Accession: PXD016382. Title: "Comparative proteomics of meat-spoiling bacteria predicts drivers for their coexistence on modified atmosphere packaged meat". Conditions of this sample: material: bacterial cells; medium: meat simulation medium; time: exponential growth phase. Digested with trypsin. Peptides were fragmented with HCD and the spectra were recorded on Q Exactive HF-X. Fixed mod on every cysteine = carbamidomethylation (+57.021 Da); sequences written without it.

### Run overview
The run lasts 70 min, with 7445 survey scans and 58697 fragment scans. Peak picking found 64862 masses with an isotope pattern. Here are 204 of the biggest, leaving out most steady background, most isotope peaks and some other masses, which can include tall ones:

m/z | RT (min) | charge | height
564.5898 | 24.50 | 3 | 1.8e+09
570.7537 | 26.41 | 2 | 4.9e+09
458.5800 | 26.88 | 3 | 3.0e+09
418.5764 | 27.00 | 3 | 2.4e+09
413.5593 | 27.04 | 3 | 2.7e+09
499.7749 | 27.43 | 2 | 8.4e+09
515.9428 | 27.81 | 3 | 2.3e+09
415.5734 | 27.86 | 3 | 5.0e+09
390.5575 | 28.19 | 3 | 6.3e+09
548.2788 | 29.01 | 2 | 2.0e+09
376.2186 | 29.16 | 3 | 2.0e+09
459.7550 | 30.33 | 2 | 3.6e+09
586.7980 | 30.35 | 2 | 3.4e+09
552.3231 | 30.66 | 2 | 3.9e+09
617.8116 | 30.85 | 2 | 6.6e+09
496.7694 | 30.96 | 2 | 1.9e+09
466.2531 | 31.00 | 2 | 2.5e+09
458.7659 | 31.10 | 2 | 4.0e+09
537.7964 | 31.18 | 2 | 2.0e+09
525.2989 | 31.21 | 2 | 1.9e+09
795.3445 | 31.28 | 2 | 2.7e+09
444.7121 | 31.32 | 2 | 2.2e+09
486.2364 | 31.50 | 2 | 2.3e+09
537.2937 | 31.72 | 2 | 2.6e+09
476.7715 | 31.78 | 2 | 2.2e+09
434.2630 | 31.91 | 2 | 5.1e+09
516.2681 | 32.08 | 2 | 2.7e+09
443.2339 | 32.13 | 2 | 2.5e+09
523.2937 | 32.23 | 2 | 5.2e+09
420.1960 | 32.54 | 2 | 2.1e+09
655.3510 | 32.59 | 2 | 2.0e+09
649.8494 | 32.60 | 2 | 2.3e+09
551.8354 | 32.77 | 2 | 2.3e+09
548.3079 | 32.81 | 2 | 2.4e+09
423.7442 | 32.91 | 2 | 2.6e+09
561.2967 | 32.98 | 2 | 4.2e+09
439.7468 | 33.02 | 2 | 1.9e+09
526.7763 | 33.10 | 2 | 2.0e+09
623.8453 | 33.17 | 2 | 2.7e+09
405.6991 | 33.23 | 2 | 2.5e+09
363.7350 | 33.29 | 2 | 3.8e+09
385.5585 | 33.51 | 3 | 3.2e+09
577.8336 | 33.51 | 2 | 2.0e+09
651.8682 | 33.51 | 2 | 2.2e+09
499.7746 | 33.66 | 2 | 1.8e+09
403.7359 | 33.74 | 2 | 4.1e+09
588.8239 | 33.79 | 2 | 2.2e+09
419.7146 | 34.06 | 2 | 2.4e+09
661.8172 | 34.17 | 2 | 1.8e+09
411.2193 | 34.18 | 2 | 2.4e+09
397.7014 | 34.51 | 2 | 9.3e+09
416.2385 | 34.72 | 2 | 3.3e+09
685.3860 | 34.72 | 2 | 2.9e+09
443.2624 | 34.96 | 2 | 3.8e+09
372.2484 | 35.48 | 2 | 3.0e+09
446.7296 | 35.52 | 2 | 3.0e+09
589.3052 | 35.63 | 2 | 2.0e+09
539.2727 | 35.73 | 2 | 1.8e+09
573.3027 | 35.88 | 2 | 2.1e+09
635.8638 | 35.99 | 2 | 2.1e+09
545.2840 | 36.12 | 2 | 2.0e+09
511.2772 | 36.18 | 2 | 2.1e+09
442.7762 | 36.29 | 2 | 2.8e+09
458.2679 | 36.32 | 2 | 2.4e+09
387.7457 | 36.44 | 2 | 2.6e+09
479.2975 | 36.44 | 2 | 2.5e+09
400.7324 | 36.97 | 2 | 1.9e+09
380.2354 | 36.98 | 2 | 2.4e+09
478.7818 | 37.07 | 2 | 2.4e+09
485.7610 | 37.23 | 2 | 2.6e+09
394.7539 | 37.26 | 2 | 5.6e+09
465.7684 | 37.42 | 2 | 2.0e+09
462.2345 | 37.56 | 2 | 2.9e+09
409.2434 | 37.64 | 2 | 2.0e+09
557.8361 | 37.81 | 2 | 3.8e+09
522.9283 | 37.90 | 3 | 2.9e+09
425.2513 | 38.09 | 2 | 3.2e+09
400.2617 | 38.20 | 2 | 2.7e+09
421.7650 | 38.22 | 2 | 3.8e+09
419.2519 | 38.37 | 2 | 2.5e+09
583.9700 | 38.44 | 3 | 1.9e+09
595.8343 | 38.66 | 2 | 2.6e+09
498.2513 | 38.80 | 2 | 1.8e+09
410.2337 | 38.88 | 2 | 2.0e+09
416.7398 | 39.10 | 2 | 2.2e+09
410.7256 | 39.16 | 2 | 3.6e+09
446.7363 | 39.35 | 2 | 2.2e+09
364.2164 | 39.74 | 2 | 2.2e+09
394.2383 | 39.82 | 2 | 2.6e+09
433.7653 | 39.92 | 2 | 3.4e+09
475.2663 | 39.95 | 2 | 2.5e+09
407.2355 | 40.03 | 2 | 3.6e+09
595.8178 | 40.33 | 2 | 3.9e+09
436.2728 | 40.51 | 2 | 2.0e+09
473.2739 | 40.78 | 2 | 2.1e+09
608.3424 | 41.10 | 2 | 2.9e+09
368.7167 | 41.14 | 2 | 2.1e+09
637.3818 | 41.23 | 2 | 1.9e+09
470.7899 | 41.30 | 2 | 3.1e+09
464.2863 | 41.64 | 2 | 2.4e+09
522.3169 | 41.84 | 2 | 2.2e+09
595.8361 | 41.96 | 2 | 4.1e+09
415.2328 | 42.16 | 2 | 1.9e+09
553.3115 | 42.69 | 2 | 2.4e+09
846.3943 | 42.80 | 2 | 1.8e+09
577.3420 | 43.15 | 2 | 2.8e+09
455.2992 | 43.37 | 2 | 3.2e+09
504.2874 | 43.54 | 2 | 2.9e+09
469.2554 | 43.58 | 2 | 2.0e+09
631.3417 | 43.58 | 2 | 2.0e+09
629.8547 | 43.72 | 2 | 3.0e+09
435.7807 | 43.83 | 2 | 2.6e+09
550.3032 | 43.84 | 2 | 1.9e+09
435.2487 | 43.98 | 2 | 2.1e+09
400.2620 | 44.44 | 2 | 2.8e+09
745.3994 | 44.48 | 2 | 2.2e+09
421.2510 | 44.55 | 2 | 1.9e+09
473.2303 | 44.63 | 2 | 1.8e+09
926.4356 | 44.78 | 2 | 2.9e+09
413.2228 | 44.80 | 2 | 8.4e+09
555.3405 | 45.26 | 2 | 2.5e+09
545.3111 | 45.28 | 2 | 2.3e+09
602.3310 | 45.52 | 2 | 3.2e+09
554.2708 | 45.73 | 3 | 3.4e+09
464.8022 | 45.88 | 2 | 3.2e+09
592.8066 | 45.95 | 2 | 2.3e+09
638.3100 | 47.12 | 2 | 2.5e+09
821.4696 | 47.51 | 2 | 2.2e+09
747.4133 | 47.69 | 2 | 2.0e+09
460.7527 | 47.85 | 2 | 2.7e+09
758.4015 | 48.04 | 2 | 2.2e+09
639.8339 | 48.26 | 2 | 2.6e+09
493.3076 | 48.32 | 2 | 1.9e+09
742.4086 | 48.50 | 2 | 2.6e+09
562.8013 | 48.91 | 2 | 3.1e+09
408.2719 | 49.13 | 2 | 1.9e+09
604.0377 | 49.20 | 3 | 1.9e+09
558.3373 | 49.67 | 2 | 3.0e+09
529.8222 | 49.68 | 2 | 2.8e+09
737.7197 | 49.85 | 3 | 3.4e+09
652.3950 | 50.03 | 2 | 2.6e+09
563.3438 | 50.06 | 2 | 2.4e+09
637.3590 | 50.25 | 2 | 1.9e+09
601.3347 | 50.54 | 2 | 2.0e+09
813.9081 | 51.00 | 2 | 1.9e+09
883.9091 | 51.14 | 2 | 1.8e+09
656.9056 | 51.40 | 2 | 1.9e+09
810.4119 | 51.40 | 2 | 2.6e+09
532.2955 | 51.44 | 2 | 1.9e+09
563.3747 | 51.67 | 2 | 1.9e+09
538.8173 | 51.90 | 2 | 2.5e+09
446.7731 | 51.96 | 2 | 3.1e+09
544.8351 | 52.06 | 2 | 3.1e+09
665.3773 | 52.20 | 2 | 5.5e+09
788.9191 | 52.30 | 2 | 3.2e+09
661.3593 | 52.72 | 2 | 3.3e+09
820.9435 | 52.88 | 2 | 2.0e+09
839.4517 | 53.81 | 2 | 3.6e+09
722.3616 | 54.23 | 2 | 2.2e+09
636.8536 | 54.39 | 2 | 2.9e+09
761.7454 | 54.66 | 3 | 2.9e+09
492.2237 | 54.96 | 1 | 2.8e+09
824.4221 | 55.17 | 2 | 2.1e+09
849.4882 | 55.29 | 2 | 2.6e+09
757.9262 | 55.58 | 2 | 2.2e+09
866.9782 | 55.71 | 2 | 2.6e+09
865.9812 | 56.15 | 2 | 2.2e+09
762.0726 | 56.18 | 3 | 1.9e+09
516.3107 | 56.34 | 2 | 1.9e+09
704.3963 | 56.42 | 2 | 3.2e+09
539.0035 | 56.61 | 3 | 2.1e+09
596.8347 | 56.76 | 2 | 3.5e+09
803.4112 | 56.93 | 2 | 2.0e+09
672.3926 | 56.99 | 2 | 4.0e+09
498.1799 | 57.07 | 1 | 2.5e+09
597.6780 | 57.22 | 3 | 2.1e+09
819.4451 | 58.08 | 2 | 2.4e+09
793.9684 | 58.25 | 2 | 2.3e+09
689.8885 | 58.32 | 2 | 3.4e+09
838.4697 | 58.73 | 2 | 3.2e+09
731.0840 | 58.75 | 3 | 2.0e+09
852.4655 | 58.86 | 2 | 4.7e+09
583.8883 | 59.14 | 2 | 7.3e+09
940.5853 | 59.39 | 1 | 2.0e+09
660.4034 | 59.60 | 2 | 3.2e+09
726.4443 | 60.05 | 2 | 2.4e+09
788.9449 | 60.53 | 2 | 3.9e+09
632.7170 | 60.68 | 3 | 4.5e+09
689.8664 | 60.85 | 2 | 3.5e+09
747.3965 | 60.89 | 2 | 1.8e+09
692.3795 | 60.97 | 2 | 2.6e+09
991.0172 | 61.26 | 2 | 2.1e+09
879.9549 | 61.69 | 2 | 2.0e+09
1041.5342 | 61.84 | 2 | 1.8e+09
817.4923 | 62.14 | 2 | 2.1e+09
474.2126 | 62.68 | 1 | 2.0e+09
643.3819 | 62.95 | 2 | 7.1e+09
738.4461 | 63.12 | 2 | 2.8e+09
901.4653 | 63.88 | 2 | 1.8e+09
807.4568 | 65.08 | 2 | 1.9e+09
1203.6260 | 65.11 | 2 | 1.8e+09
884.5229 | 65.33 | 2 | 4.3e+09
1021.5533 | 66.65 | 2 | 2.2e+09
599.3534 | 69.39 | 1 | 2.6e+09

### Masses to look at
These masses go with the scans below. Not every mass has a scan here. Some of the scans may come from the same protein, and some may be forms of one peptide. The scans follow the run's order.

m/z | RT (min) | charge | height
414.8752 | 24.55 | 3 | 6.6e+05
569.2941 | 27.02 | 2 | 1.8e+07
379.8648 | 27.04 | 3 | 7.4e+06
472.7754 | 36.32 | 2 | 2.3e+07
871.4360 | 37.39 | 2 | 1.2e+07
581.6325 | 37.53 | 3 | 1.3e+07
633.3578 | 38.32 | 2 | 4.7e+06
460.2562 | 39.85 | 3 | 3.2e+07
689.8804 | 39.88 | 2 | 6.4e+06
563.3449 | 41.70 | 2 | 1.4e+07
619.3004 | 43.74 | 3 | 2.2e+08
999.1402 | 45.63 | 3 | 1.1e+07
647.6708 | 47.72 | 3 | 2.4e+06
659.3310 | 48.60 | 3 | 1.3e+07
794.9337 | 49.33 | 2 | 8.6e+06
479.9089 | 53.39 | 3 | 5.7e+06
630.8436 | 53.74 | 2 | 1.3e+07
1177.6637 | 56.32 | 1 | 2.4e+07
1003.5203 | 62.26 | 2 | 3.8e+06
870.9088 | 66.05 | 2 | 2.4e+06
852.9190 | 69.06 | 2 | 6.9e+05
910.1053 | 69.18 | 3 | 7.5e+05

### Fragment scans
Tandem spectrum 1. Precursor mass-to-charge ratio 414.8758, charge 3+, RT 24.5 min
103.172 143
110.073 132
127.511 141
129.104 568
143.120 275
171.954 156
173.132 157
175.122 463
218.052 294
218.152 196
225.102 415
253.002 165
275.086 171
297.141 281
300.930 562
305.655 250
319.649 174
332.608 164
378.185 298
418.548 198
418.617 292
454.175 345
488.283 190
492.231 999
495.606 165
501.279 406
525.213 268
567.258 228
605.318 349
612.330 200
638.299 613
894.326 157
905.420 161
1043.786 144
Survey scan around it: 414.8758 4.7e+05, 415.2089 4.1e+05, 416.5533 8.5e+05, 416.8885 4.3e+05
Ions assigned:
218.152	y2 +AK
378.185	y3 +C
492.231	y4 +N
605.318	y5 +L
905.420	y8 +NDA
567.258	b5
638.299	b6 +A
319.649	b6++
129.104	y1-H2O
173.132	a2
454.175	internal-SHND
110.073	imm H
Best candidate: ISHNDALNCAK - very strong, 99%
Protein: DNA mismatch repair protein MutS (mutS, A0A1D2LYB1)

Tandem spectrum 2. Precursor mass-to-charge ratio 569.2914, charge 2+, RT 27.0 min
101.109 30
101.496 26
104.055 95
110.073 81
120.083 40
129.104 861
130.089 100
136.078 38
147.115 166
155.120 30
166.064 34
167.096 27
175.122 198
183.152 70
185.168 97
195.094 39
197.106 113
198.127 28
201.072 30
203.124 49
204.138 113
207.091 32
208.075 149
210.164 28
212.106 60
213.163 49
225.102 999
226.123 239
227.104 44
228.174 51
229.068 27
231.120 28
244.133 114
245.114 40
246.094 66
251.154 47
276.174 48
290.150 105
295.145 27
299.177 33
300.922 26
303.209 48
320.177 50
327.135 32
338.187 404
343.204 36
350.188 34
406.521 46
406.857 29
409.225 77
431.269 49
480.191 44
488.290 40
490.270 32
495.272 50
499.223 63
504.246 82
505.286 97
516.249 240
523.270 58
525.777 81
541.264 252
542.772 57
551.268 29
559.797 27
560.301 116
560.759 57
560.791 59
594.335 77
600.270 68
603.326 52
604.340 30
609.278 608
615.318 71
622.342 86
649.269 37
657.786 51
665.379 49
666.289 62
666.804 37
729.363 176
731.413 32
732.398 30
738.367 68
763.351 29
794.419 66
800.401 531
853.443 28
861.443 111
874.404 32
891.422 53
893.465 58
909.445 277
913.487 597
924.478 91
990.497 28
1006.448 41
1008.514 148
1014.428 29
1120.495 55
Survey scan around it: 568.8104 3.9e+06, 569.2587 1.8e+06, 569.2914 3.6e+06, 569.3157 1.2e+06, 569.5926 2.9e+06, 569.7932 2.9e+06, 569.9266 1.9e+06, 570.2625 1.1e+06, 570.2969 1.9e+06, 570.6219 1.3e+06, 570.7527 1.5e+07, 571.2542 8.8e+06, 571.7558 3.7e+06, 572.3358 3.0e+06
Ions assigned:
175.122	y1 +R
290.150	y2 +D
516.249	y4 +PE
615.318	y5 +V
729.363	y6 +N
800.401	y7 +A
913.487	y8 +L
525.777	y9++ +H
225.102	b2 +SH
338.187	b3 +L
409.225	b4 +A
523.270	b5 +N
622.342	b6 +V
499.223	y4-NH3
207.091	b2-H2O
320.177	b3-H2O
197.106	a2
495.272	a5
299.177	internal-LAN
110.073	imm H
Best candidate: SHLANVPEDR - strong, 90%
Protein: DNA mismatch repair protein MutS (mutS, A0A1D2LYB1)
Likely interfering peptide: KVDEAYGAGVK (2+, m/z 568.81): y1 147.115, b2 228.174, y3 303.209, b3 343.204, y5 431.269, y6 594.335, y8 794.419, y9 909.445, b10 990.497, y10 1008.514

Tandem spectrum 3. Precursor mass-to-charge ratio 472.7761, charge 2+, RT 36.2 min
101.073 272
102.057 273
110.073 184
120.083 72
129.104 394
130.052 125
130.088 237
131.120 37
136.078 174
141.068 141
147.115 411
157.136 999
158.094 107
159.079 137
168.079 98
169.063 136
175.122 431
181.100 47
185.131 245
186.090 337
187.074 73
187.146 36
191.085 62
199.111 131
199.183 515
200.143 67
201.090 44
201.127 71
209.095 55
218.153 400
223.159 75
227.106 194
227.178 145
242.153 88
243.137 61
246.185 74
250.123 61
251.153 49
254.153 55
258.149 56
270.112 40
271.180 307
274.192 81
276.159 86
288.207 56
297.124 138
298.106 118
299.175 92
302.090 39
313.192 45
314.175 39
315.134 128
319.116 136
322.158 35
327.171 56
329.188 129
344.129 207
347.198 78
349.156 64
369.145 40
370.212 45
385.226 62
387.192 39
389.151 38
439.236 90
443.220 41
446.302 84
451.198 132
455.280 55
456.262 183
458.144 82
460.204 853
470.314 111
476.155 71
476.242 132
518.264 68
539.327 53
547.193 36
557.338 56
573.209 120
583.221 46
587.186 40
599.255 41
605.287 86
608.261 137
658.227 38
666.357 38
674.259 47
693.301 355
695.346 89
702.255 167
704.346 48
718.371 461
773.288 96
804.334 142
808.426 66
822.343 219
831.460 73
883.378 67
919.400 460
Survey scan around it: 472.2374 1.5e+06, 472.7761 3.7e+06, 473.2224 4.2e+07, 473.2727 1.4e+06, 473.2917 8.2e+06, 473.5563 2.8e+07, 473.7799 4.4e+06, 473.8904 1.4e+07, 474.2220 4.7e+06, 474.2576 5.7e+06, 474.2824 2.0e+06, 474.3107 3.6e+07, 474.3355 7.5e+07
Ions assigned:
147.115	y1 +K
276.159	y2 +E
476.242	y4 +AE
605.287	y5 +E
718.371	y6 +L
831.460	y7 +I
227.178	b2 +II
129.104	y1-H2O
130.088	y1-NH3
258.149	y2-H2O
387.192	y3-H2O
199.183	a2
102.057	imm E
Best candidate: IILEAEEK - very strong, 98%
Protein: DNA mismatch repair protein MutS (mutS, A0A1D2LYB1)

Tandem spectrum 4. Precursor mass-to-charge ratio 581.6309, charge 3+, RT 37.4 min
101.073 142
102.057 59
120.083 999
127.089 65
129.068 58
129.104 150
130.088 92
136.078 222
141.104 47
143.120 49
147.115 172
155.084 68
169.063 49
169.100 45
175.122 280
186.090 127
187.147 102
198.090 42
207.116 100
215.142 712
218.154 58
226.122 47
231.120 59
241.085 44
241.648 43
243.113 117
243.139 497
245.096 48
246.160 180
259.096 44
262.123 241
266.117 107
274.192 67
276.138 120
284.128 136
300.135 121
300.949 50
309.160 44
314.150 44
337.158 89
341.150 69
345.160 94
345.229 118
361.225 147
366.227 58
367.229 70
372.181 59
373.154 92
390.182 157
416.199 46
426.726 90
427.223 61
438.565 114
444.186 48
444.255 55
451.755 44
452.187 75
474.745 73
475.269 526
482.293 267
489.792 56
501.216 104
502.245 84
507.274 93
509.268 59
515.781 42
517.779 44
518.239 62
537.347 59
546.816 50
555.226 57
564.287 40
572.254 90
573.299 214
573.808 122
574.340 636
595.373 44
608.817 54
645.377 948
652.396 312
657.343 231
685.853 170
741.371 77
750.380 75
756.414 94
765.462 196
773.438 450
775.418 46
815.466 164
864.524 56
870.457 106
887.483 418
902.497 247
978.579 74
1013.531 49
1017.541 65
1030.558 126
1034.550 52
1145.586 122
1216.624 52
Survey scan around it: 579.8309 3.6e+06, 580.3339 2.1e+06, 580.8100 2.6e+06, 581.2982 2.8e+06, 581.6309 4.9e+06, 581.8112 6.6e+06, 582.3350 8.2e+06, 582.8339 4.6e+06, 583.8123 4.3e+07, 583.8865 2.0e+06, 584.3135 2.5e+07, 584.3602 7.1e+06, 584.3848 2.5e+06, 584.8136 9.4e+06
Ions assigned:
175.122	y1 +R
246.160	y2 +A
345.229	y3 +V
482.293	y4 +H
241.648	y4++
595.373	y5 +I
652.396	y6 +G
815.466	y7 +Y
902.497	y8 +S
451.755	y8++
1030.558	y9 +Q
515.781	y9++
1145.586	y10 +D
573.299	y10++
1216.624	y11 +A
608.817	y11++
657.343	y12++ +P
685.853	y13++ +G
750.380	y14++ +E
243.139	b2 +IE
372.181	b3 +E
1013.531	y9-NH3
507.274	y9-NH3++
564.287	y10-H2O++
741.371	y14-H2O++
215.142	a2
226.122	internal-GPA
266.117	internal-EGP-H2O
284.128	internal-EGP
341.150	internal-GPAD
101.073	imm Q
102.057	imm E
136.078	imm Y
Best candidate: IEEGPADQSYGIHVAR isolated at M+1 - very strong, 99%
Protein: DNA mismatch repair protein MutS (mutS, A0A1D2LYB1)

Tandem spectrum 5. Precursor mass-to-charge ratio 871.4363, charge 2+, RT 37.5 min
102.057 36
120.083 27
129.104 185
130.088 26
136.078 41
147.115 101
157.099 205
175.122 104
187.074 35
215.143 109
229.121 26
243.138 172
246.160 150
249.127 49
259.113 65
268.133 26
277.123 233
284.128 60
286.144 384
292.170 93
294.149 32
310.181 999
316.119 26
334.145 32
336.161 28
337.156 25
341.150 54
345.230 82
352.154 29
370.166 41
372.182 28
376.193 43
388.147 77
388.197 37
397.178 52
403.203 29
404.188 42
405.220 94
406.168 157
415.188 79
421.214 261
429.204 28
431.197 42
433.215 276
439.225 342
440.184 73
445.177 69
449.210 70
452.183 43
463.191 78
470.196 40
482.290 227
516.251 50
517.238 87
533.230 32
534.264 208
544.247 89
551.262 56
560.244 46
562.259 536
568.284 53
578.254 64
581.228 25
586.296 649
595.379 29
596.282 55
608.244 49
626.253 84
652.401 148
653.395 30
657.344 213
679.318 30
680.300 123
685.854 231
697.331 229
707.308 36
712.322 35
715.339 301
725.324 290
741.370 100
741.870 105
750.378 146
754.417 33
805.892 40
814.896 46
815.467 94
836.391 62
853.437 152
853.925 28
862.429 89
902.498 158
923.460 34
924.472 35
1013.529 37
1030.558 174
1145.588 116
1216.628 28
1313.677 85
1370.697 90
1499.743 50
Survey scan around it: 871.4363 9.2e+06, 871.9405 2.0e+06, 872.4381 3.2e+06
Ions assigned:
175.122	y1 +R
246.160	y2 +A
345.230	y3 +V
482.290	y4 +H
595.379	y5 +I
652.401	y6 +G
815.467	y7 +Y
902.498	y8 +S
1030.558	y9 +Q
1145.588	y10 +D
1216.628	y11 +A
1313.677	y12 +P
657.344	y12++
1370.697	y13 +G
685.854	y13++
1499.743	y14 +E
750.378	y14++
814.896	y15++ +E
243.138	b2 +IE
372.182	b3 +E
429.204	b4 +G
712.322	b7 +PAD
1013.529	y9-NH3
741.370	y14-H2O++
741.870	y14-NH3++
805.892	y15-H2O++
215.143	a2
862.429	parent-H2O++
284.128	internal-EGP
316.119	internal-EEG
341.150	internal-GPAD
421.214	internal-SYGI
102.057	imm E
136.078	imm Y
Best candidate: IEEGPADQSYGIHVAR - strong, 90%
Protein: DNA mismatch repair protein MutS (mutS, A0A1D2LYB1)

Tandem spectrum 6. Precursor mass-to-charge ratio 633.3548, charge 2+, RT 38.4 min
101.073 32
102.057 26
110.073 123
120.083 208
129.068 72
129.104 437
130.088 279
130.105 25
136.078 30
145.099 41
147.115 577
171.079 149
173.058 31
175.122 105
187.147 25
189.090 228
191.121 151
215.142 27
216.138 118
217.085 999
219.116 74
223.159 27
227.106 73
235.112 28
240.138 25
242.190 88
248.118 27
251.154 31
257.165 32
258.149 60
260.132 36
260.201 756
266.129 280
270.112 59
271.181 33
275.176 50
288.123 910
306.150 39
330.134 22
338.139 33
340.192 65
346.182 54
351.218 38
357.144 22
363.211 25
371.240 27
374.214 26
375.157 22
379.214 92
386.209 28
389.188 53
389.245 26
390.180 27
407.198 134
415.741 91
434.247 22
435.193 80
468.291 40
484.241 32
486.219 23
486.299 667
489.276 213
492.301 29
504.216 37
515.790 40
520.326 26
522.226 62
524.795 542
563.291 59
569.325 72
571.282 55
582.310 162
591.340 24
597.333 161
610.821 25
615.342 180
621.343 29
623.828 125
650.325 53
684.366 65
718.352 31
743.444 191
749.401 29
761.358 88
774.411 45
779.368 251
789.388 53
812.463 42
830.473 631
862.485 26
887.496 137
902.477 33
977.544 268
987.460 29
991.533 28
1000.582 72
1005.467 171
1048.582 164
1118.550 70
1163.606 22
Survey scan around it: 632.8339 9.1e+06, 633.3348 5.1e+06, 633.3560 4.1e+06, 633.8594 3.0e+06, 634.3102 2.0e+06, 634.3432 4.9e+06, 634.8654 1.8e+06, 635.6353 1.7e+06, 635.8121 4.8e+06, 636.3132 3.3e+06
Ions assigned:
147.115	y1 +K
275.176	y2 +Q
774.411	y6
887.496	y7 +L
1000.582	y8 +I
569.325	y9++ +H
129.068	b2 +AG
266.129	b3 +H
379.214	b4 +I
492.301	b5 +L
621.343	b6 +E
749.401	b7 +Q
862.485	b8 +L
991.533	b9 +E
129.104	y1-H2O
130.088	y1-NH3
257.165	y2-H2O
258.149	y2-NH3
386.209	y3-H2O
248.118	b3-H2O
101.073	a2
351.218	a4
102.057	imm E
110.073	imm H
Best candidate: AGHILEQLEQK - very strong, 99%
Protein: DNA mismatch repair protein MutS (mutS, A0A1D2LYB1)

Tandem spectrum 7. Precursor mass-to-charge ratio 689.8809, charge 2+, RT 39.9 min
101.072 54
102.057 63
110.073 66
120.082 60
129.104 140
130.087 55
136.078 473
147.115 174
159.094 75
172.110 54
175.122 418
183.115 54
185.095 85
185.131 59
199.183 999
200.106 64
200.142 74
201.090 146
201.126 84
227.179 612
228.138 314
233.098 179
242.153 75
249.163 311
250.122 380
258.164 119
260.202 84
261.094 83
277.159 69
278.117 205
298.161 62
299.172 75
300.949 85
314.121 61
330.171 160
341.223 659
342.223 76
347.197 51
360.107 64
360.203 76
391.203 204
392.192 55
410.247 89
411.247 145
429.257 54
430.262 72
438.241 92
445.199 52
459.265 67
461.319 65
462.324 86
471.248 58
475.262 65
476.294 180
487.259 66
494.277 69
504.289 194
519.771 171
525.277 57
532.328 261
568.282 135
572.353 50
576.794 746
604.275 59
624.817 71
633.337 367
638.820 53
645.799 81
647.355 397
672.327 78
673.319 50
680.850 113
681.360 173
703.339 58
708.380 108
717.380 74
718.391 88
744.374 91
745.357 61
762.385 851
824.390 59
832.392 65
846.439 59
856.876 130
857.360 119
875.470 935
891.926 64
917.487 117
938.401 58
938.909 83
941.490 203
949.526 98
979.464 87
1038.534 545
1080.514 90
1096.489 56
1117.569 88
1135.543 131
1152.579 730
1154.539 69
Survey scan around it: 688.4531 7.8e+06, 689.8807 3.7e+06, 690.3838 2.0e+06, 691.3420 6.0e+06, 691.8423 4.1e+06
Ions assigned:
175.122	y1 +R
532.328	y4 +TQK
647.355	y5 +D
762.385	y6 +D
875.470	y7 +L
438.241	y7++
1038.534	y8 +Y
519.771	y8++
1152.579	y9 +N
576.794	y9++
633.337	y10++ +L
227.179	b2 +LL
341.223	b3 +N
504.289	b4 +Y
744.374	y6-H2O
745.357	y6-NH3
568.282	y9-NH3++
624.817	y10-NH3++
487.259	b4-NH3
199.183	a2
476.294	a4
681.360	parent-NH3++
200.142	internal-LN-CO
228.138	internal-LN
249.163	internal-YL-CO
250.122	internal-NY-CO
277.159	internal-YL
278.117	internal-NY
391.203	internal-LNY
445.199	internal-LDDT
101.072	imm Q
136.078	imm Y
Best candidate: LLNYLDDTQKR - very strong, 99%
Protein: DNA mismatch repair protein MutS (mutS, A0A1D2LYB1)

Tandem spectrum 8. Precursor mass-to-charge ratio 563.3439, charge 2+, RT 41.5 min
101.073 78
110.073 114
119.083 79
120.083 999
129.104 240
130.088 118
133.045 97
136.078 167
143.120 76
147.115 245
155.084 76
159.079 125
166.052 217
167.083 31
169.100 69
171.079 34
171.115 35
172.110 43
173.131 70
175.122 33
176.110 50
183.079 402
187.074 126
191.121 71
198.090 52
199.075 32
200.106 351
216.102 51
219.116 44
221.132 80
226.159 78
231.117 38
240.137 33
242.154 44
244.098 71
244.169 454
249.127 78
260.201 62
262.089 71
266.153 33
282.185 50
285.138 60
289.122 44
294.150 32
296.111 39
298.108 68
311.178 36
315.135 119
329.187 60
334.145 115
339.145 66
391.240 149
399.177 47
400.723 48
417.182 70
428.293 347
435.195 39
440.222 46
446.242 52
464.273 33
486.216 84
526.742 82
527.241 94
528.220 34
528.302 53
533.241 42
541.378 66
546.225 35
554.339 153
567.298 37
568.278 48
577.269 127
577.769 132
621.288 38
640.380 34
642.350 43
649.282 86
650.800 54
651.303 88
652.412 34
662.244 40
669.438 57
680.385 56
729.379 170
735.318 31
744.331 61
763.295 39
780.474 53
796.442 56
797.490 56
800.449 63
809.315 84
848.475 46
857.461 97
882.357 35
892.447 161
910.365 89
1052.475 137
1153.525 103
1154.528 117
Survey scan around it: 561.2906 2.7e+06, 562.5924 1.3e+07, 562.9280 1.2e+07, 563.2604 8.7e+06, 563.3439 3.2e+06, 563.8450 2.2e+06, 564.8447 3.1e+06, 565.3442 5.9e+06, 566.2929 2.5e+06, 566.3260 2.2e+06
Ions assigned:
147.115	y1 +K
260.201	y2 +I
428.293	y4 +PA
541.378	y5 +I
669.438	y6 +Q
216.102	b2 +QS
329.187	b3 +L
129.104	y1-H2O
130.088	y1-NH3
652.412	y6-NH3
780.474	y7-NH3
198.090	b2-H2O
199.075	b2-NH3
311.178	b3-H2O
440.222	b4-NH3
567.298	b5-H2O
568.278	b5-NH3
680.385	b6-H2O
848.475	b8-H2O
101.073	a1
554.339	parent-H2O++
Best candidate: QSLQQIPAIK - very strong, 99%
Protein: DNA mismatch repair protein MutS (mutS, A0A1D2LYB1)

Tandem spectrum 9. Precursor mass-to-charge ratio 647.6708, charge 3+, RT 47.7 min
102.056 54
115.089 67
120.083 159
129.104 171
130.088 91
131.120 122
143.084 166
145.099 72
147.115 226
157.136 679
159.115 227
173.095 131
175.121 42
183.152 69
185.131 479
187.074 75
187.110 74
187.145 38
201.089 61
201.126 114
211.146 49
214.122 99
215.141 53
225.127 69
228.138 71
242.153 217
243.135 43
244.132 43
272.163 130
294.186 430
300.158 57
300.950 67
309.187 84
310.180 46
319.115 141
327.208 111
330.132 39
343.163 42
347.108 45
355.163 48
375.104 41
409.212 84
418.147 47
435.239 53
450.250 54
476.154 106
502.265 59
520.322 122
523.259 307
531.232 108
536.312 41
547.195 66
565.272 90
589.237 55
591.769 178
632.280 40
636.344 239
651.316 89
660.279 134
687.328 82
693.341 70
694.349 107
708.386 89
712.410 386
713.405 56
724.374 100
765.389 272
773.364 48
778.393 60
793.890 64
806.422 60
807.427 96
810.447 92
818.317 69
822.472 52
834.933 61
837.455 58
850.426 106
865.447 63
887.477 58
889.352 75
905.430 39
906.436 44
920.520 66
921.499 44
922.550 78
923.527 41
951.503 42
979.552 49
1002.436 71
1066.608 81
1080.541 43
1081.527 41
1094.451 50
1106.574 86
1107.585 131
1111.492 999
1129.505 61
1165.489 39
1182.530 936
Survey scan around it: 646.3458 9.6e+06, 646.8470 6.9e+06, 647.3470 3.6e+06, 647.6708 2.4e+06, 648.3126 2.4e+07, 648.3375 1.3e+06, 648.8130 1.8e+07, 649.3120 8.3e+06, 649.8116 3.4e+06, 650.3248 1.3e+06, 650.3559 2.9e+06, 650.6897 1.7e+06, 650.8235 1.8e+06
Ions assigned:
147.115	y1 +K
905.430	y8
1129.505	y10 +SH
565.272	y10++
687.328	y12++ +MI
793.890	y14++ +NV
850.426	y15++ +L
242.153	b2 +LQ
129.104	y1-H2O
130.088	y1-NH3
201.126	y2-NH3
773.364	y7-H2O
225.127	b2-NH3
906.436	y8 13C
Best candidate: LQLNVMISHNDALNCAK - strong, 90%
Protein: DNA mismatch repair protein MutS (mutS, A0A1D2LYB1)

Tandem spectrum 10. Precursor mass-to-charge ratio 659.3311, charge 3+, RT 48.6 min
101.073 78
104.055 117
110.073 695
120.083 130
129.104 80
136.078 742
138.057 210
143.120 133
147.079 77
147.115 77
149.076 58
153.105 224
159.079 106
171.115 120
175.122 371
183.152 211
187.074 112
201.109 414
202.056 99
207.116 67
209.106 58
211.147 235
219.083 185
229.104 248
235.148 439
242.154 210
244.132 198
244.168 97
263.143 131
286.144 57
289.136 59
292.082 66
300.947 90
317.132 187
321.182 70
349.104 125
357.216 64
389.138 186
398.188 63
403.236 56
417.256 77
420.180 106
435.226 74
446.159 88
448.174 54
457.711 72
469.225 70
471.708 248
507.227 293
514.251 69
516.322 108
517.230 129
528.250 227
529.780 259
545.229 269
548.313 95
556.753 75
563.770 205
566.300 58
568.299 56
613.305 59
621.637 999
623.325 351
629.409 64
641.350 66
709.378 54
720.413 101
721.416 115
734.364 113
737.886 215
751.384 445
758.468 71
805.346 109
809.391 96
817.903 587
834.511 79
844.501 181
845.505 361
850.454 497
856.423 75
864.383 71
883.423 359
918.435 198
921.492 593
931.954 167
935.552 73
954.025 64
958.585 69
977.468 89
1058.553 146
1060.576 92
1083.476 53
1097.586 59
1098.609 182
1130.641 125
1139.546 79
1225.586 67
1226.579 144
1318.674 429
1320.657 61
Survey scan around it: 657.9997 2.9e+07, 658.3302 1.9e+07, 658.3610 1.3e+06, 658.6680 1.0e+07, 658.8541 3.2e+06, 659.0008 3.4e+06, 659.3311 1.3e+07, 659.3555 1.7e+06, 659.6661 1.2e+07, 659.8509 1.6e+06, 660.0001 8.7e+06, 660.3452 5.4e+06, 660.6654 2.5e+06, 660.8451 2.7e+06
Ions assigned:
175.122	y1 +R
403.236	y3 +ID
566.300	y4 +Y
623.325	y5 +G
751.384	y6 +Q
850.454	y7 +V
921.492	y8 +A
1058.553	y9 +H
529.780	y9++
1318.674	y11 +PY
709.378	y12++ +V
737.886	y13++ +G
817.903	y14++ +C
883.423	y15++ +M
931.954	y16++ +P
621.637	y16+++
211.147	b2 +IP
918.435	b8
528.250	b9++ +H
563.770	b10++ +A
613.305	b11++ +V
734.364	y6-NH3
809.391	y14-NH3++
183.152	a2
143.120	internal-AV-CO
171.115	internal-AV
201.109	internal-PM-CO
209.106	internal-HA
229.104	internal-PM
292.082	internal-MC
317.132	internal-CGV
349.104	internal-MCG
389.138	internal-PMC
398.188	internal-PYH
446.159	internal-PMCG
448.174	internal-MCGV
469.225	internal-PYHA
545.229	internal-PMCGV
568.299	internal-PYHAV
101.073	imm Q
104.055	imm M
110.073	imm H
136.078	imm Y
Best candidate: IPMCGVPYHAVQGYIDR - very strong, 99%
Protein: DNA mismatch repair protein MutS (mutS, A0A1D2LYB1)

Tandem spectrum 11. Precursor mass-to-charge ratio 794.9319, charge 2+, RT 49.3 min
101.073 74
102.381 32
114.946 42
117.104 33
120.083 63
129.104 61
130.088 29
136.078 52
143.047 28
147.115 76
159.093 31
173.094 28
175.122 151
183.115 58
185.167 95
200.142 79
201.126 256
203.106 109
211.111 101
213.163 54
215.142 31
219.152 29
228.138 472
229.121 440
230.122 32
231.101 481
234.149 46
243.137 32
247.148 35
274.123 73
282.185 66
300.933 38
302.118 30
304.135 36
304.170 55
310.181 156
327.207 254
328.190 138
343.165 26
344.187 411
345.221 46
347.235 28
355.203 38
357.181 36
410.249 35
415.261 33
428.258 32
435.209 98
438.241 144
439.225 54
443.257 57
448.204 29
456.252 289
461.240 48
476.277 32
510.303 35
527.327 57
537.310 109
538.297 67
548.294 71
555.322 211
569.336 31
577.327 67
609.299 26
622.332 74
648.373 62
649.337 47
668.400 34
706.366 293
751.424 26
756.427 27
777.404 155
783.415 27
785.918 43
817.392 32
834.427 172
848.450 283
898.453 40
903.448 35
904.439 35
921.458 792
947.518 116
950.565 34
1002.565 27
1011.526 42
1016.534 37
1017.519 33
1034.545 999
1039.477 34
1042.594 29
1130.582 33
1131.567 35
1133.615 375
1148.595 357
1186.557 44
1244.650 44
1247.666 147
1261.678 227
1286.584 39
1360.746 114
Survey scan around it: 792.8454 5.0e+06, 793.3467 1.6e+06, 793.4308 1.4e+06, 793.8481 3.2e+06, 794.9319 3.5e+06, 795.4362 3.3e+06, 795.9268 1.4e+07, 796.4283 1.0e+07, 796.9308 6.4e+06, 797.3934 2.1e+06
Ions assigned:
175.122	y1 +R
435.209	y3 +ME
548.294	y4 +L
649.337	y5 +T
706.366	y6 +G
834.427	y7 +Q
921.458	y8 +S
1034.545	y9 +I
1133.615	y10 +V
1261.678	y11 +Q
1360.746	y12 +V
229.121	b2 +EV
328.190	b3 +V
456.252	b4 +Q
555.322	b5 +V
817.392	y7-NH3
903.448	y8-H2O
904.439	y8-NH3
1016.534	y9-H2O
1017.519	y9-NH3
1244.650	y11-NH3
622.332	y11-H2O++
211.111	b2-H2O
310.181	b3-H2O
438.241	b4-H2O
439.225	b4-NH3
537.310	b5-H2O
538.297	b5-NH3
201.126	a2
428.258	a4
527.327	a5
185.167	internal-VI-CO
200.142	internal-VQ-CO
213.163	internal-VI
215.142	internal-TL
228.138	internal-VQ
327.207	internal-VVQ
101.073	imm Q
Best candidate: EVVQVISQGTLMER - very strong, 99%
Protein: DNA mismatch repair protein MutS (mutS, A0A1D2LYB1)

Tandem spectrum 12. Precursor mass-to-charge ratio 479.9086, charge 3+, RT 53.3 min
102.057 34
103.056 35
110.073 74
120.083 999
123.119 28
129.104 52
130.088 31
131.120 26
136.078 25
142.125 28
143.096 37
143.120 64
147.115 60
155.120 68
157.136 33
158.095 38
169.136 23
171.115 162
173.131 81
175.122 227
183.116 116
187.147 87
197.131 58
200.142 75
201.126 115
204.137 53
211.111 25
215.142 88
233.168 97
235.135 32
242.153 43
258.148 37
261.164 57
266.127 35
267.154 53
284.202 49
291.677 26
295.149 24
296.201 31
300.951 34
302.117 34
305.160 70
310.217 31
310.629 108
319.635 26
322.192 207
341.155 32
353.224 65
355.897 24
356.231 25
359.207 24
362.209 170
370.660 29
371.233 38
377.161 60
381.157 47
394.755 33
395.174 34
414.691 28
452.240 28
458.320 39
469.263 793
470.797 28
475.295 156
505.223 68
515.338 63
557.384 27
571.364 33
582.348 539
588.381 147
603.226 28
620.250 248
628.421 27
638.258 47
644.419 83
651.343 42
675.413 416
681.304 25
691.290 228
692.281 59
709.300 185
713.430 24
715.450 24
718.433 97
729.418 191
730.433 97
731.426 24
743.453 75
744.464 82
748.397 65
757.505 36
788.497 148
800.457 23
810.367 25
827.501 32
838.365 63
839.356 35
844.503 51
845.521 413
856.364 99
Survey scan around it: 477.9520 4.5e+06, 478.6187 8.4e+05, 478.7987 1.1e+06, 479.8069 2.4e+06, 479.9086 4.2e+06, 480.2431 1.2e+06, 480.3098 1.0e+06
Ions assigned:
175.122	y1 +R
322.192	y2 +F
469.263	y3 +F
235.135	y3++
582.348	y4 +L
291.677	y4++
729.418	y5 +F
800.457	y6 +A
395.174	b3 +EQH
638.258	b5 +QD
319.635	b5++
709.300	b6 +A
856.364	b7 +F
158.095	y1-NH3
452.240	y3-NH3
377.161	b3-H2O
505.223	b4-H2O
620.250	b5-H2O
310.629	b5-H2O++
691.290	b6-H2O
838.365	b7-H2O
102.057	a1
681.304	a6
233.168	internal-FL-CO
261.164	internal-FL
266.127	internal-QH
267.154	internal-FF-CO
295.149	internal-FF
381.157	internal-HQD
110.073	imm H
120.083	imm F
Best candidate: EQHQDAFLFFR - very strong, 99%
Protein: DNA mismatch repair protein MutS (mutS, A0A1D2LYB1)
Likely interfering peptide: LGISLLGTGK (2+, m/z 479.81): y1 147.115, b2 171.115, y2 204.137, b3 284.202, y4 362.209, b4 371.233, y5 475.295, y6 588.381, y7 675.413, y8 788.497, y9 845.521

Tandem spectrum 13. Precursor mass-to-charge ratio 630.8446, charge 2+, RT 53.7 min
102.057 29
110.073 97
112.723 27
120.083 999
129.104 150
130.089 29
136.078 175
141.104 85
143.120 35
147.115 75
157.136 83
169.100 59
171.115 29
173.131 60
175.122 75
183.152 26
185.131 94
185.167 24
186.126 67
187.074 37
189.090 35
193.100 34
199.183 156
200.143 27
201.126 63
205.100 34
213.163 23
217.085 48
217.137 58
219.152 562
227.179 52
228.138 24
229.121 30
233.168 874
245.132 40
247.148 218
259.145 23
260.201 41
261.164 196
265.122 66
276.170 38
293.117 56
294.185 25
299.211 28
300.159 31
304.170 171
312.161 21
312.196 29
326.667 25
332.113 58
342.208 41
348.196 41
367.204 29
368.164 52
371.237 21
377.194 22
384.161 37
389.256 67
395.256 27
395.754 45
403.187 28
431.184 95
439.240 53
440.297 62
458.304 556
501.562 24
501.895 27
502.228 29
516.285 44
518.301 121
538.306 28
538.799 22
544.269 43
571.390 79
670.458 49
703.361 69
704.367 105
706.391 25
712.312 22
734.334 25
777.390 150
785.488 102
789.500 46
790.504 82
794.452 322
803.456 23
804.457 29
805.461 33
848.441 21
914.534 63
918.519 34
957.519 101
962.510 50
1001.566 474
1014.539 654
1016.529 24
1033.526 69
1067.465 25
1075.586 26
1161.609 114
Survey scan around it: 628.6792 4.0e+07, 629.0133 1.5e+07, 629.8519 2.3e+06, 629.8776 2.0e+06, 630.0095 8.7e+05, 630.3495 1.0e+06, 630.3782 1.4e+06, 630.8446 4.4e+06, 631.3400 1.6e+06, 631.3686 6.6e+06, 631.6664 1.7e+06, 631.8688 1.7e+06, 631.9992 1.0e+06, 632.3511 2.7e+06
Ions assigned:
175.122	y1 +R
276.170	y2 +T
389.256	y3 +I
518.301	y4 +E
794.452	y6 +YI
957.519	y7 +Y
1014.539	y8 +G
1161.609	y9 +F
247.148	b2 +VF
304.170	b3 +G
259.145	y2-NH3
219.152	a2
368.164	internal-FGY
384.161	internal-GYY
102.057	imm E
120.083	imm F
136.078	imm Y
Best candidate: VFGYYIEITR - very strong, 99%
Protein: DNA mismatch repair protein MutS (mutS, A0A1D2LYB1)

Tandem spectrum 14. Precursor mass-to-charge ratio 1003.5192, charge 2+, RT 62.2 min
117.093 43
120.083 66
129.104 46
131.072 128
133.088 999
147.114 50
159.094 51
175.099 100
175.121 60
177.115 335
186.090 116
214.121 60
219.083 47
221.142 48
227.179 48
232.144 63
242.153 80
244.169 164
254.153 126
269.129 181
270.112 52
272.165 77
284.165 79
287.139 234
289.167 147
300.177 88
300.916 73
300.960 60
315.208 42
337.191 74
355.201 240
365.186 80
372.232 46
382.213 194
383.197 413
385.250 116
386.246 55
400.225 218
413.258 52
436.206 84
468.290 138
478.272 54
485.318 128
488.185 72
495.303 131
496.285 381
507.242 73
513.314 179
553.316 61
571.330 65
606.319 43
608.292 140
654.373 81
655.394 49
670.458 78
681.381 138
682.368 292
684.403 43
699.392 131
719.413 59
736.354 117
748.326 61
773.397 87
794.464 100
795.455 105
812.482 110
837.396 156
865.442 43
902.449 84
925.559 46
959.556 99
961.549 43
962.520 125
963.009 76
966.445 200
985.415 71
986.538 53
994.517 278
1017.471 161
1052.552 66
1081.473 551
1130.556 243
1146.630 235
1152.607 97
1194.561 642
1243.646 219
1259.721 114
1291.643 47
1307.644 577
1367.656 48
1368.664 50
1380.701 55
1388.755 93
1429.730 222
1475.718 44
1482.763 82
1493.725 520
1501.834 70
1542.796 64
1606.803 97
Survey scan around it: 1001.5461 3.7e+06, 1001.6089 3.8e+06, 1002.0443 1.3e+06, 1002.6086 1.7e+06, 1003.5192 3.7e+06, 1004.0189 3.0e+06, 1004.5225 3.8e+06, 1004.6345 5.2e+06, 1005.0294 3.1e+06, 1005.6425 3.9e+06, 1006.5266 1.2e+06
Ions assigned:
175.121	y1 +R
232.144	y2 +G
289.167	y3 +G
436.206	y4 +M(+15.99)
507.242	y5 +A
608.292	y6 +T
736.354	y7 +Q
837.396	y8 +T
966.445	y9 +E
1081.473	y10 +D
1194.561	y11 +L
1307.644	y12 +L
1493.725	y13 +W
1606.803	y14 +L
186.090	b2 +QG
287.139	b3 +T
400.225	b4 +L
513.314	b5 +L
699.392	b6 +W
812.482	b7 +L
925.559	b8 +L
773.397	y8-CH4SO
902.449	y9-CH4SO
1017.471	y10-CH4SO
1130.556	y11-CH4SO
1243.646	y12-CH4SO
1429.730	y13-CH4SO
1475.718	y13-H2O
269.129	b3-H2O
270.112	b3-NH3
382.213	b4-H2O
383.197	b4-NH3
495.303	b5-H2O
496.285	b5-NH3
681.381	b6-H2O
682.368	b6-NH3
794.464	b7-H2O
795.455	b7-NH3
1152.607	b10-NH3
1482.763	b13-NH3
372.232	a4
485.318	a5
994.517	parent-H2O++
227.179	internal-LL
254.153	internal-GTL-H2O
272.165	internal-GTL
300.177	internal-LW
385.250	internal-GTLL
413.258	internal-LLW
159.094	imm W
Best candidate: QGTLLWLLDETQTAM(+15.99)GGR - very strong, 99%
Protein: DNA mismatch repair protein MutS (mutS, A0A1D2LYB1)
Likely interfering peptide: SMESALEIGQELGYIAAPK (2+, m/z 1004.02): y1 147.114, b2 219.083, y2 244.169, y3 315.208, y4 386.246, b7 748.326, y9 961.549, y11 1146.630, y12 1259.721, y13 1388.755

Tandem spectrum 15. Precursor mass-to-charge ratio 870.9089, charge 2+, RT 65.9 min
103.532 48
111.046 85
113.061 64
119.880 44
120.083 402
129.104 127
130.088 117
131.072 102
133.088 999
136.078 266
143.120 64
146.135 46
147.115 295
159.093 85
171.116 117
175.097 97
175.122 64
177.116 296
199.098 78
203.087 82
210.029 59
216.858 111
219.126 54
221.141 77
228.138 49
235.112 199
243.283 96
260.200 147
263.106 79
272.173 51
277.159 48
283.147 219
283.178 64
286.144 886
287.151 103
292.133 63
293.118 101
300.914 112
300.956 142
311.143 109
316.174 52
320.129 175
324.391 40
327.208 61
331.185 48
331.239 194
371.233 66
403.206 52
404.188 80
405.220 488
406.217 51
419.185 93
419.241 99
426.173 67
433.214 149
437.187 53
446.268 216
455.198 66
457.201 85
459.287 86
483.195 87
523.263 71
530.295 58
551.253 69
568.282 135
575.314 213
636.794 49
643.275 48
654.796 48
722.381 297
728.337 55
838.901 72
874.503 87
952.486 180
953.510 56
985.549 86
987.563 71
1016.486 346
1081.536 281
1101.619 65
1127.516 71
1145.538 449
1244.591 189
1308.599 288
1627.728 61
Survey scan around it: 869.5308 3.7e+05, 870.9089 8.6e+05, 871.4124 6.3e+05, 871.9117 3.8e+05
Ions assigned:
147.115	y1 +K
260.200	y2 +L
331.239	y3 +A
446.268	y4 +D
575.314	y5 +E
722.381	y6 +F
1016.486	y8 +M(+15.99)F
1145.538	y9 +E
1308.599	y10 +Y
654.796	y10++
728.337	y11++ +F
1627.728	y13 +GD
171.116	b2 +LG
286.144	b3 +D
433.214	b4 +F
129.104	y1-H2O
130.088	y1-NH3
952.486	y8-CH4SO
1081.536	y9-CH4SO
1127.516	y9-H2O
143.120	a2
405.220	a4
320.129	internal-GDF
426.173	internal-DFY
483.195	internal-GDFY
120.083	imm F
136.078	imm Y
Best candidate: LGDFYEM(+15.99)FFEDALK - very strong, 99%
Protein: DNA mismatch repair protein MutS (mutS, A0A1D2LYB1)

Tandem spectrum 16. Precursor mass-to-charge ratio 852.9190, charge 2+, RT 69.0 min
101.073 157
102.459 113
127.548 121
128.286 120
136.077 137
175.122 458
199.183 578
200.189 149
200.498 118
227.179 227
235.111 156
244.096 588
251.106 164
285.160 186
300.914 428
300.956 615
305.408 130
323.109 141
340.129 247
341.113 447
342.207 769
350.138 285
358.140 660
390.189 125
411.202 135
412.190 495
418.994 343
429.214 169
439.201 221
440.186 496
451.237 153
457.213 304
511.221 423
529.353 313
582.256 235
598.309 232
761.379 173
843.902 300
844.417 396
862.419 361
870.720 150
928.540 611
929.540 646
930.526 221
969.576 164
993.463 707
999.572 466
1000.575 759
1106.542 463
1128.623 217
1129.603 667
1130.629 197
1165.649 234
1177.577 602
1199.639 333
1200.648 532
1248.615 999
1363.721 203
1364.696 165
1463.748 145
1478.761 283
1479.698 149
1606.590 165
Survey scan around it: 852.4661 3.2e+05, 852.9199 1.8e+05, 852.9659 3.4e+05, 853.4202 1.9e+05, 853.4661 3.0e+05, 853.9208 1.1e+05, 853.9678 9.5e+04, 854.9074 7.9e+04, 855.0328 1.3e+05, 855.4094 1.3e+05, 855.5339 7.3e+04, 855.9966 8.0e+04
Ions assigned:
175.122	y1 +R
451.237	y3 +FE
598.309	y4 +F
761.379	y5 +Y
862.419	y6 +T
993.463	y7 +M
1106.542	y8 +L
1177.577	y9 +A
1248.615	y10 +A
244.096	b2 +QD
358.140	b3 +N
457.213	b4 +V
340.129	b3-H2O
341.113	b3-NH3
439.201	b4-H2O
440.186	b4-NH3
511.221	b5-NH3
582.256	b6-NH3
101.073	a1
429.214	a4
843.902	parent-H2O++
844.417	parent-NH3++
285.160	internal-NVA
412.190	internal-TYF
136.077	imm Y
Best candidate: QDNVAALMTYFFER - very strong, 99%
Protein: DNA mismatch repair protein MutS (mutS, A0A1D2LYB1)
Likely interfering peptide: LLDYAEAGDNIGALLR (2+, m/z 852.46): b2 227.179, b3 342.207, y5 529.353, y10 999.572, y11 1128.623

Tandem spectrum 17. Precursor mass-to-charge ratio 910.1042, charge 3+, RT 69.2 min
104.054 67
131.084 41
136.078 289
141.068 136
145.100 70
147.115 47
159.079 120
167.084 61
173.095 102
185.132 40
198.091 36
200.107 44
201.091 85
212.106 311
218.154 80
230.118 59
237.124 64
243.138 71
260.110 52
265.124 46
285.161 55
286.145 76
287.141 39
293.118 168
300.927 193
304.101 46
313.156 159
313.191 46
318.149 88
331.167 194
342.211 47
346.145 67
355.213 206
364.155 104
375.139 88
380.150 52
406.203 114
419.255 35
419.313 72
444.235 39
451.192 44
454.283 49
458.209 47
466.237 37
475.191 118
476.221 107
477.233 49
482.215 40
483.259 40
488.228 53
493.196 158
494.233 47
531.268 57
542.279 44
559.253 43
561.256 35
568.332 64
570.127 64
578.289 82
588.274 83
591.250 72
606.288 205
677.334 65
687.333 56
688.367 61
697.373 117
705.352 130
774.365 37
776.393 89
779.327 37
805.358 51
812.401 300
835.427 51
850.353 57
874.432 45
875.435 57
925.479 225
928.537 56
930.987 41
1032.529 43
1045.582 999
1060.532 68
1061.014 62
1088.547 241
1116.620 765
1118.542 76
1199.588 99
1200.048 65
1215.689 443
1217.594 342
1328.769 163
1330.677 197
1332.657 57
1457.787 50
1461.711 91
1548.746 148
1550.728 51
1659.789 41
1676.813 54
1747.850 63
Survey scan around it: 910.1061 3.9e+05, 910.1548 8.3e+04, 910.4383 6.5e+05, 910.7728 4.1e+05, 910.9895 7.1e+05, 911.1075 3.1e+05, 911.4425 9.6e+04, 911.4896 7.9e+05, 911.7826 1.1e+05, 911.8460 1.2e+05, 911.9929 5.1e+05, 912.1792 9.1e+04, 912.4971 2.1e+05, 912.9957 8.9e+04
Ions assigned:
147.115	y1 +K
218.154	y2 +A
355.213	y3 +H
454.283	y4 +V
568.332	y5 +N
697.373	y6 +E
812.401	y7 +D
925.479	y8 +I
1088.547	y9 +Y
1217.594	y10 +E
1330.677	y11 +I
1461.711	y12 +M
1548.746	y13 +S
1676.813	y14 +Q
1747.850	y15 +A
874.432	y15++
930.987	y16++ +L
1060.532	y19++ +GMA
159.079	b2 +GT
230.118	b3 +A
331.167	b4 +T
494.233	b5 +Y
1199.588	y10-H2O
1659.789	y14-NH3
141.068	b2-H2O
212.106	b3-H2O
313.156	b4-H2O
476.221	b5-H2O
591.250	b6-H2O
779.327	b8-H2O
850.353	b9-H2O
131.084	a2
466.237	a5
260.110	internal-GMA
287.141	internal-AQS
304.101	internal-DGM
313.191	internal-LAQ
375.139	internal-DGMA
380.150	internal-TYD
406.203	internal-IEY
451.192	internal-ATYD
104.054	imm M
136.078	imm Y
Best candidate: GTATYDGMALAQSMIEYIDENVHAK - very strong, 99%
Protein: DNA mismatch repair protein MutS (mutS, A0A1D2LYB1)

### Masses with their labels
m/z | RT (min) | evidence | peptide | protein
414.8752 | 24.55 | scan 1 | ISHNDALNCAK | mutS
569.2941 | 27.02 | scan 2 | SHLANVPEDR | mutS
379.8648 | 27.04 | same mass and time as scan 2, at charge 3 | SHLANVPEDR | mutS
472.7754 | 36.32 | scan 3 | IILEAEEK | mutS
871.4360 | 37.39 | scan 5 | IEEGPADQSYGIHVAR | mutS
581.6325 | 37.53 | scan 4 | IEEGPADQSYGIHVAR isolated at M+1 | mutS
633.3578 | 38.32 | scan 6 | AGHILEQLEQK | mutS
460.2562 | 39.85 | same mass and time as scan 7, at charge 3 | LLNYLDDTQKR | mutS
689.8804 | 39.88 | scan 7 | LLNYLDDTQKR | mutS
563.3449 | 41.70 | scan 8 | QSLQQIPAIK | mutS
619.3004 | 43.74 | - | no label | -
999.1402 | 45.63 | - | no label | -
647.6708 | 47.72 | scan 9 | LQLNVMISHNDALNCAK | mutS
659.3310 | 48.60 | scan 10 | IPMCGVPYHAVQGYIDR | mutS
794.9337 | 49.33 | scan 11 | EVVQVISQGTLMER | mutS
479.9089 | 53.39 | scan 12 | EQHQDAFLFFR | mutS
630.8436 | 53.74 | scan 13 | VFGYYIEITR | mutS
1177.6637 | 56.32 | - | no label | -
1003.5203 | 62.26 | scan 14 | QGTLLWLLDETQTAM(+15.99)GGR | mutS
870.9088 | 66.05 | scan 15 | LGDFYEM(+15.99)FFEDALK | mutS
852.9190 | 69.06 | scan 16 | QDNVAALMTYFFER | mutS
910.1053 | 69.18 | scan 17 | GTATYDGMALAQSMIEYIDENVHAK | mutS

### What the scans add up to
- Scans 1, 2, 3, 4, 5, 6, 7, 8, 9, 10, 11, 12, 13, 14, 15, 16 and 17: 16 peptides of DNA mismatch repair protein MutS (mutS, A0A1D2LYB1). These scans cover residues 15-39, 59-75, 102-115, 189-205, 226-236, 275-292, 312-325, 360-369, 460-479, 503-510, 690-714, 754-769 and 781-791 of its 882 residues.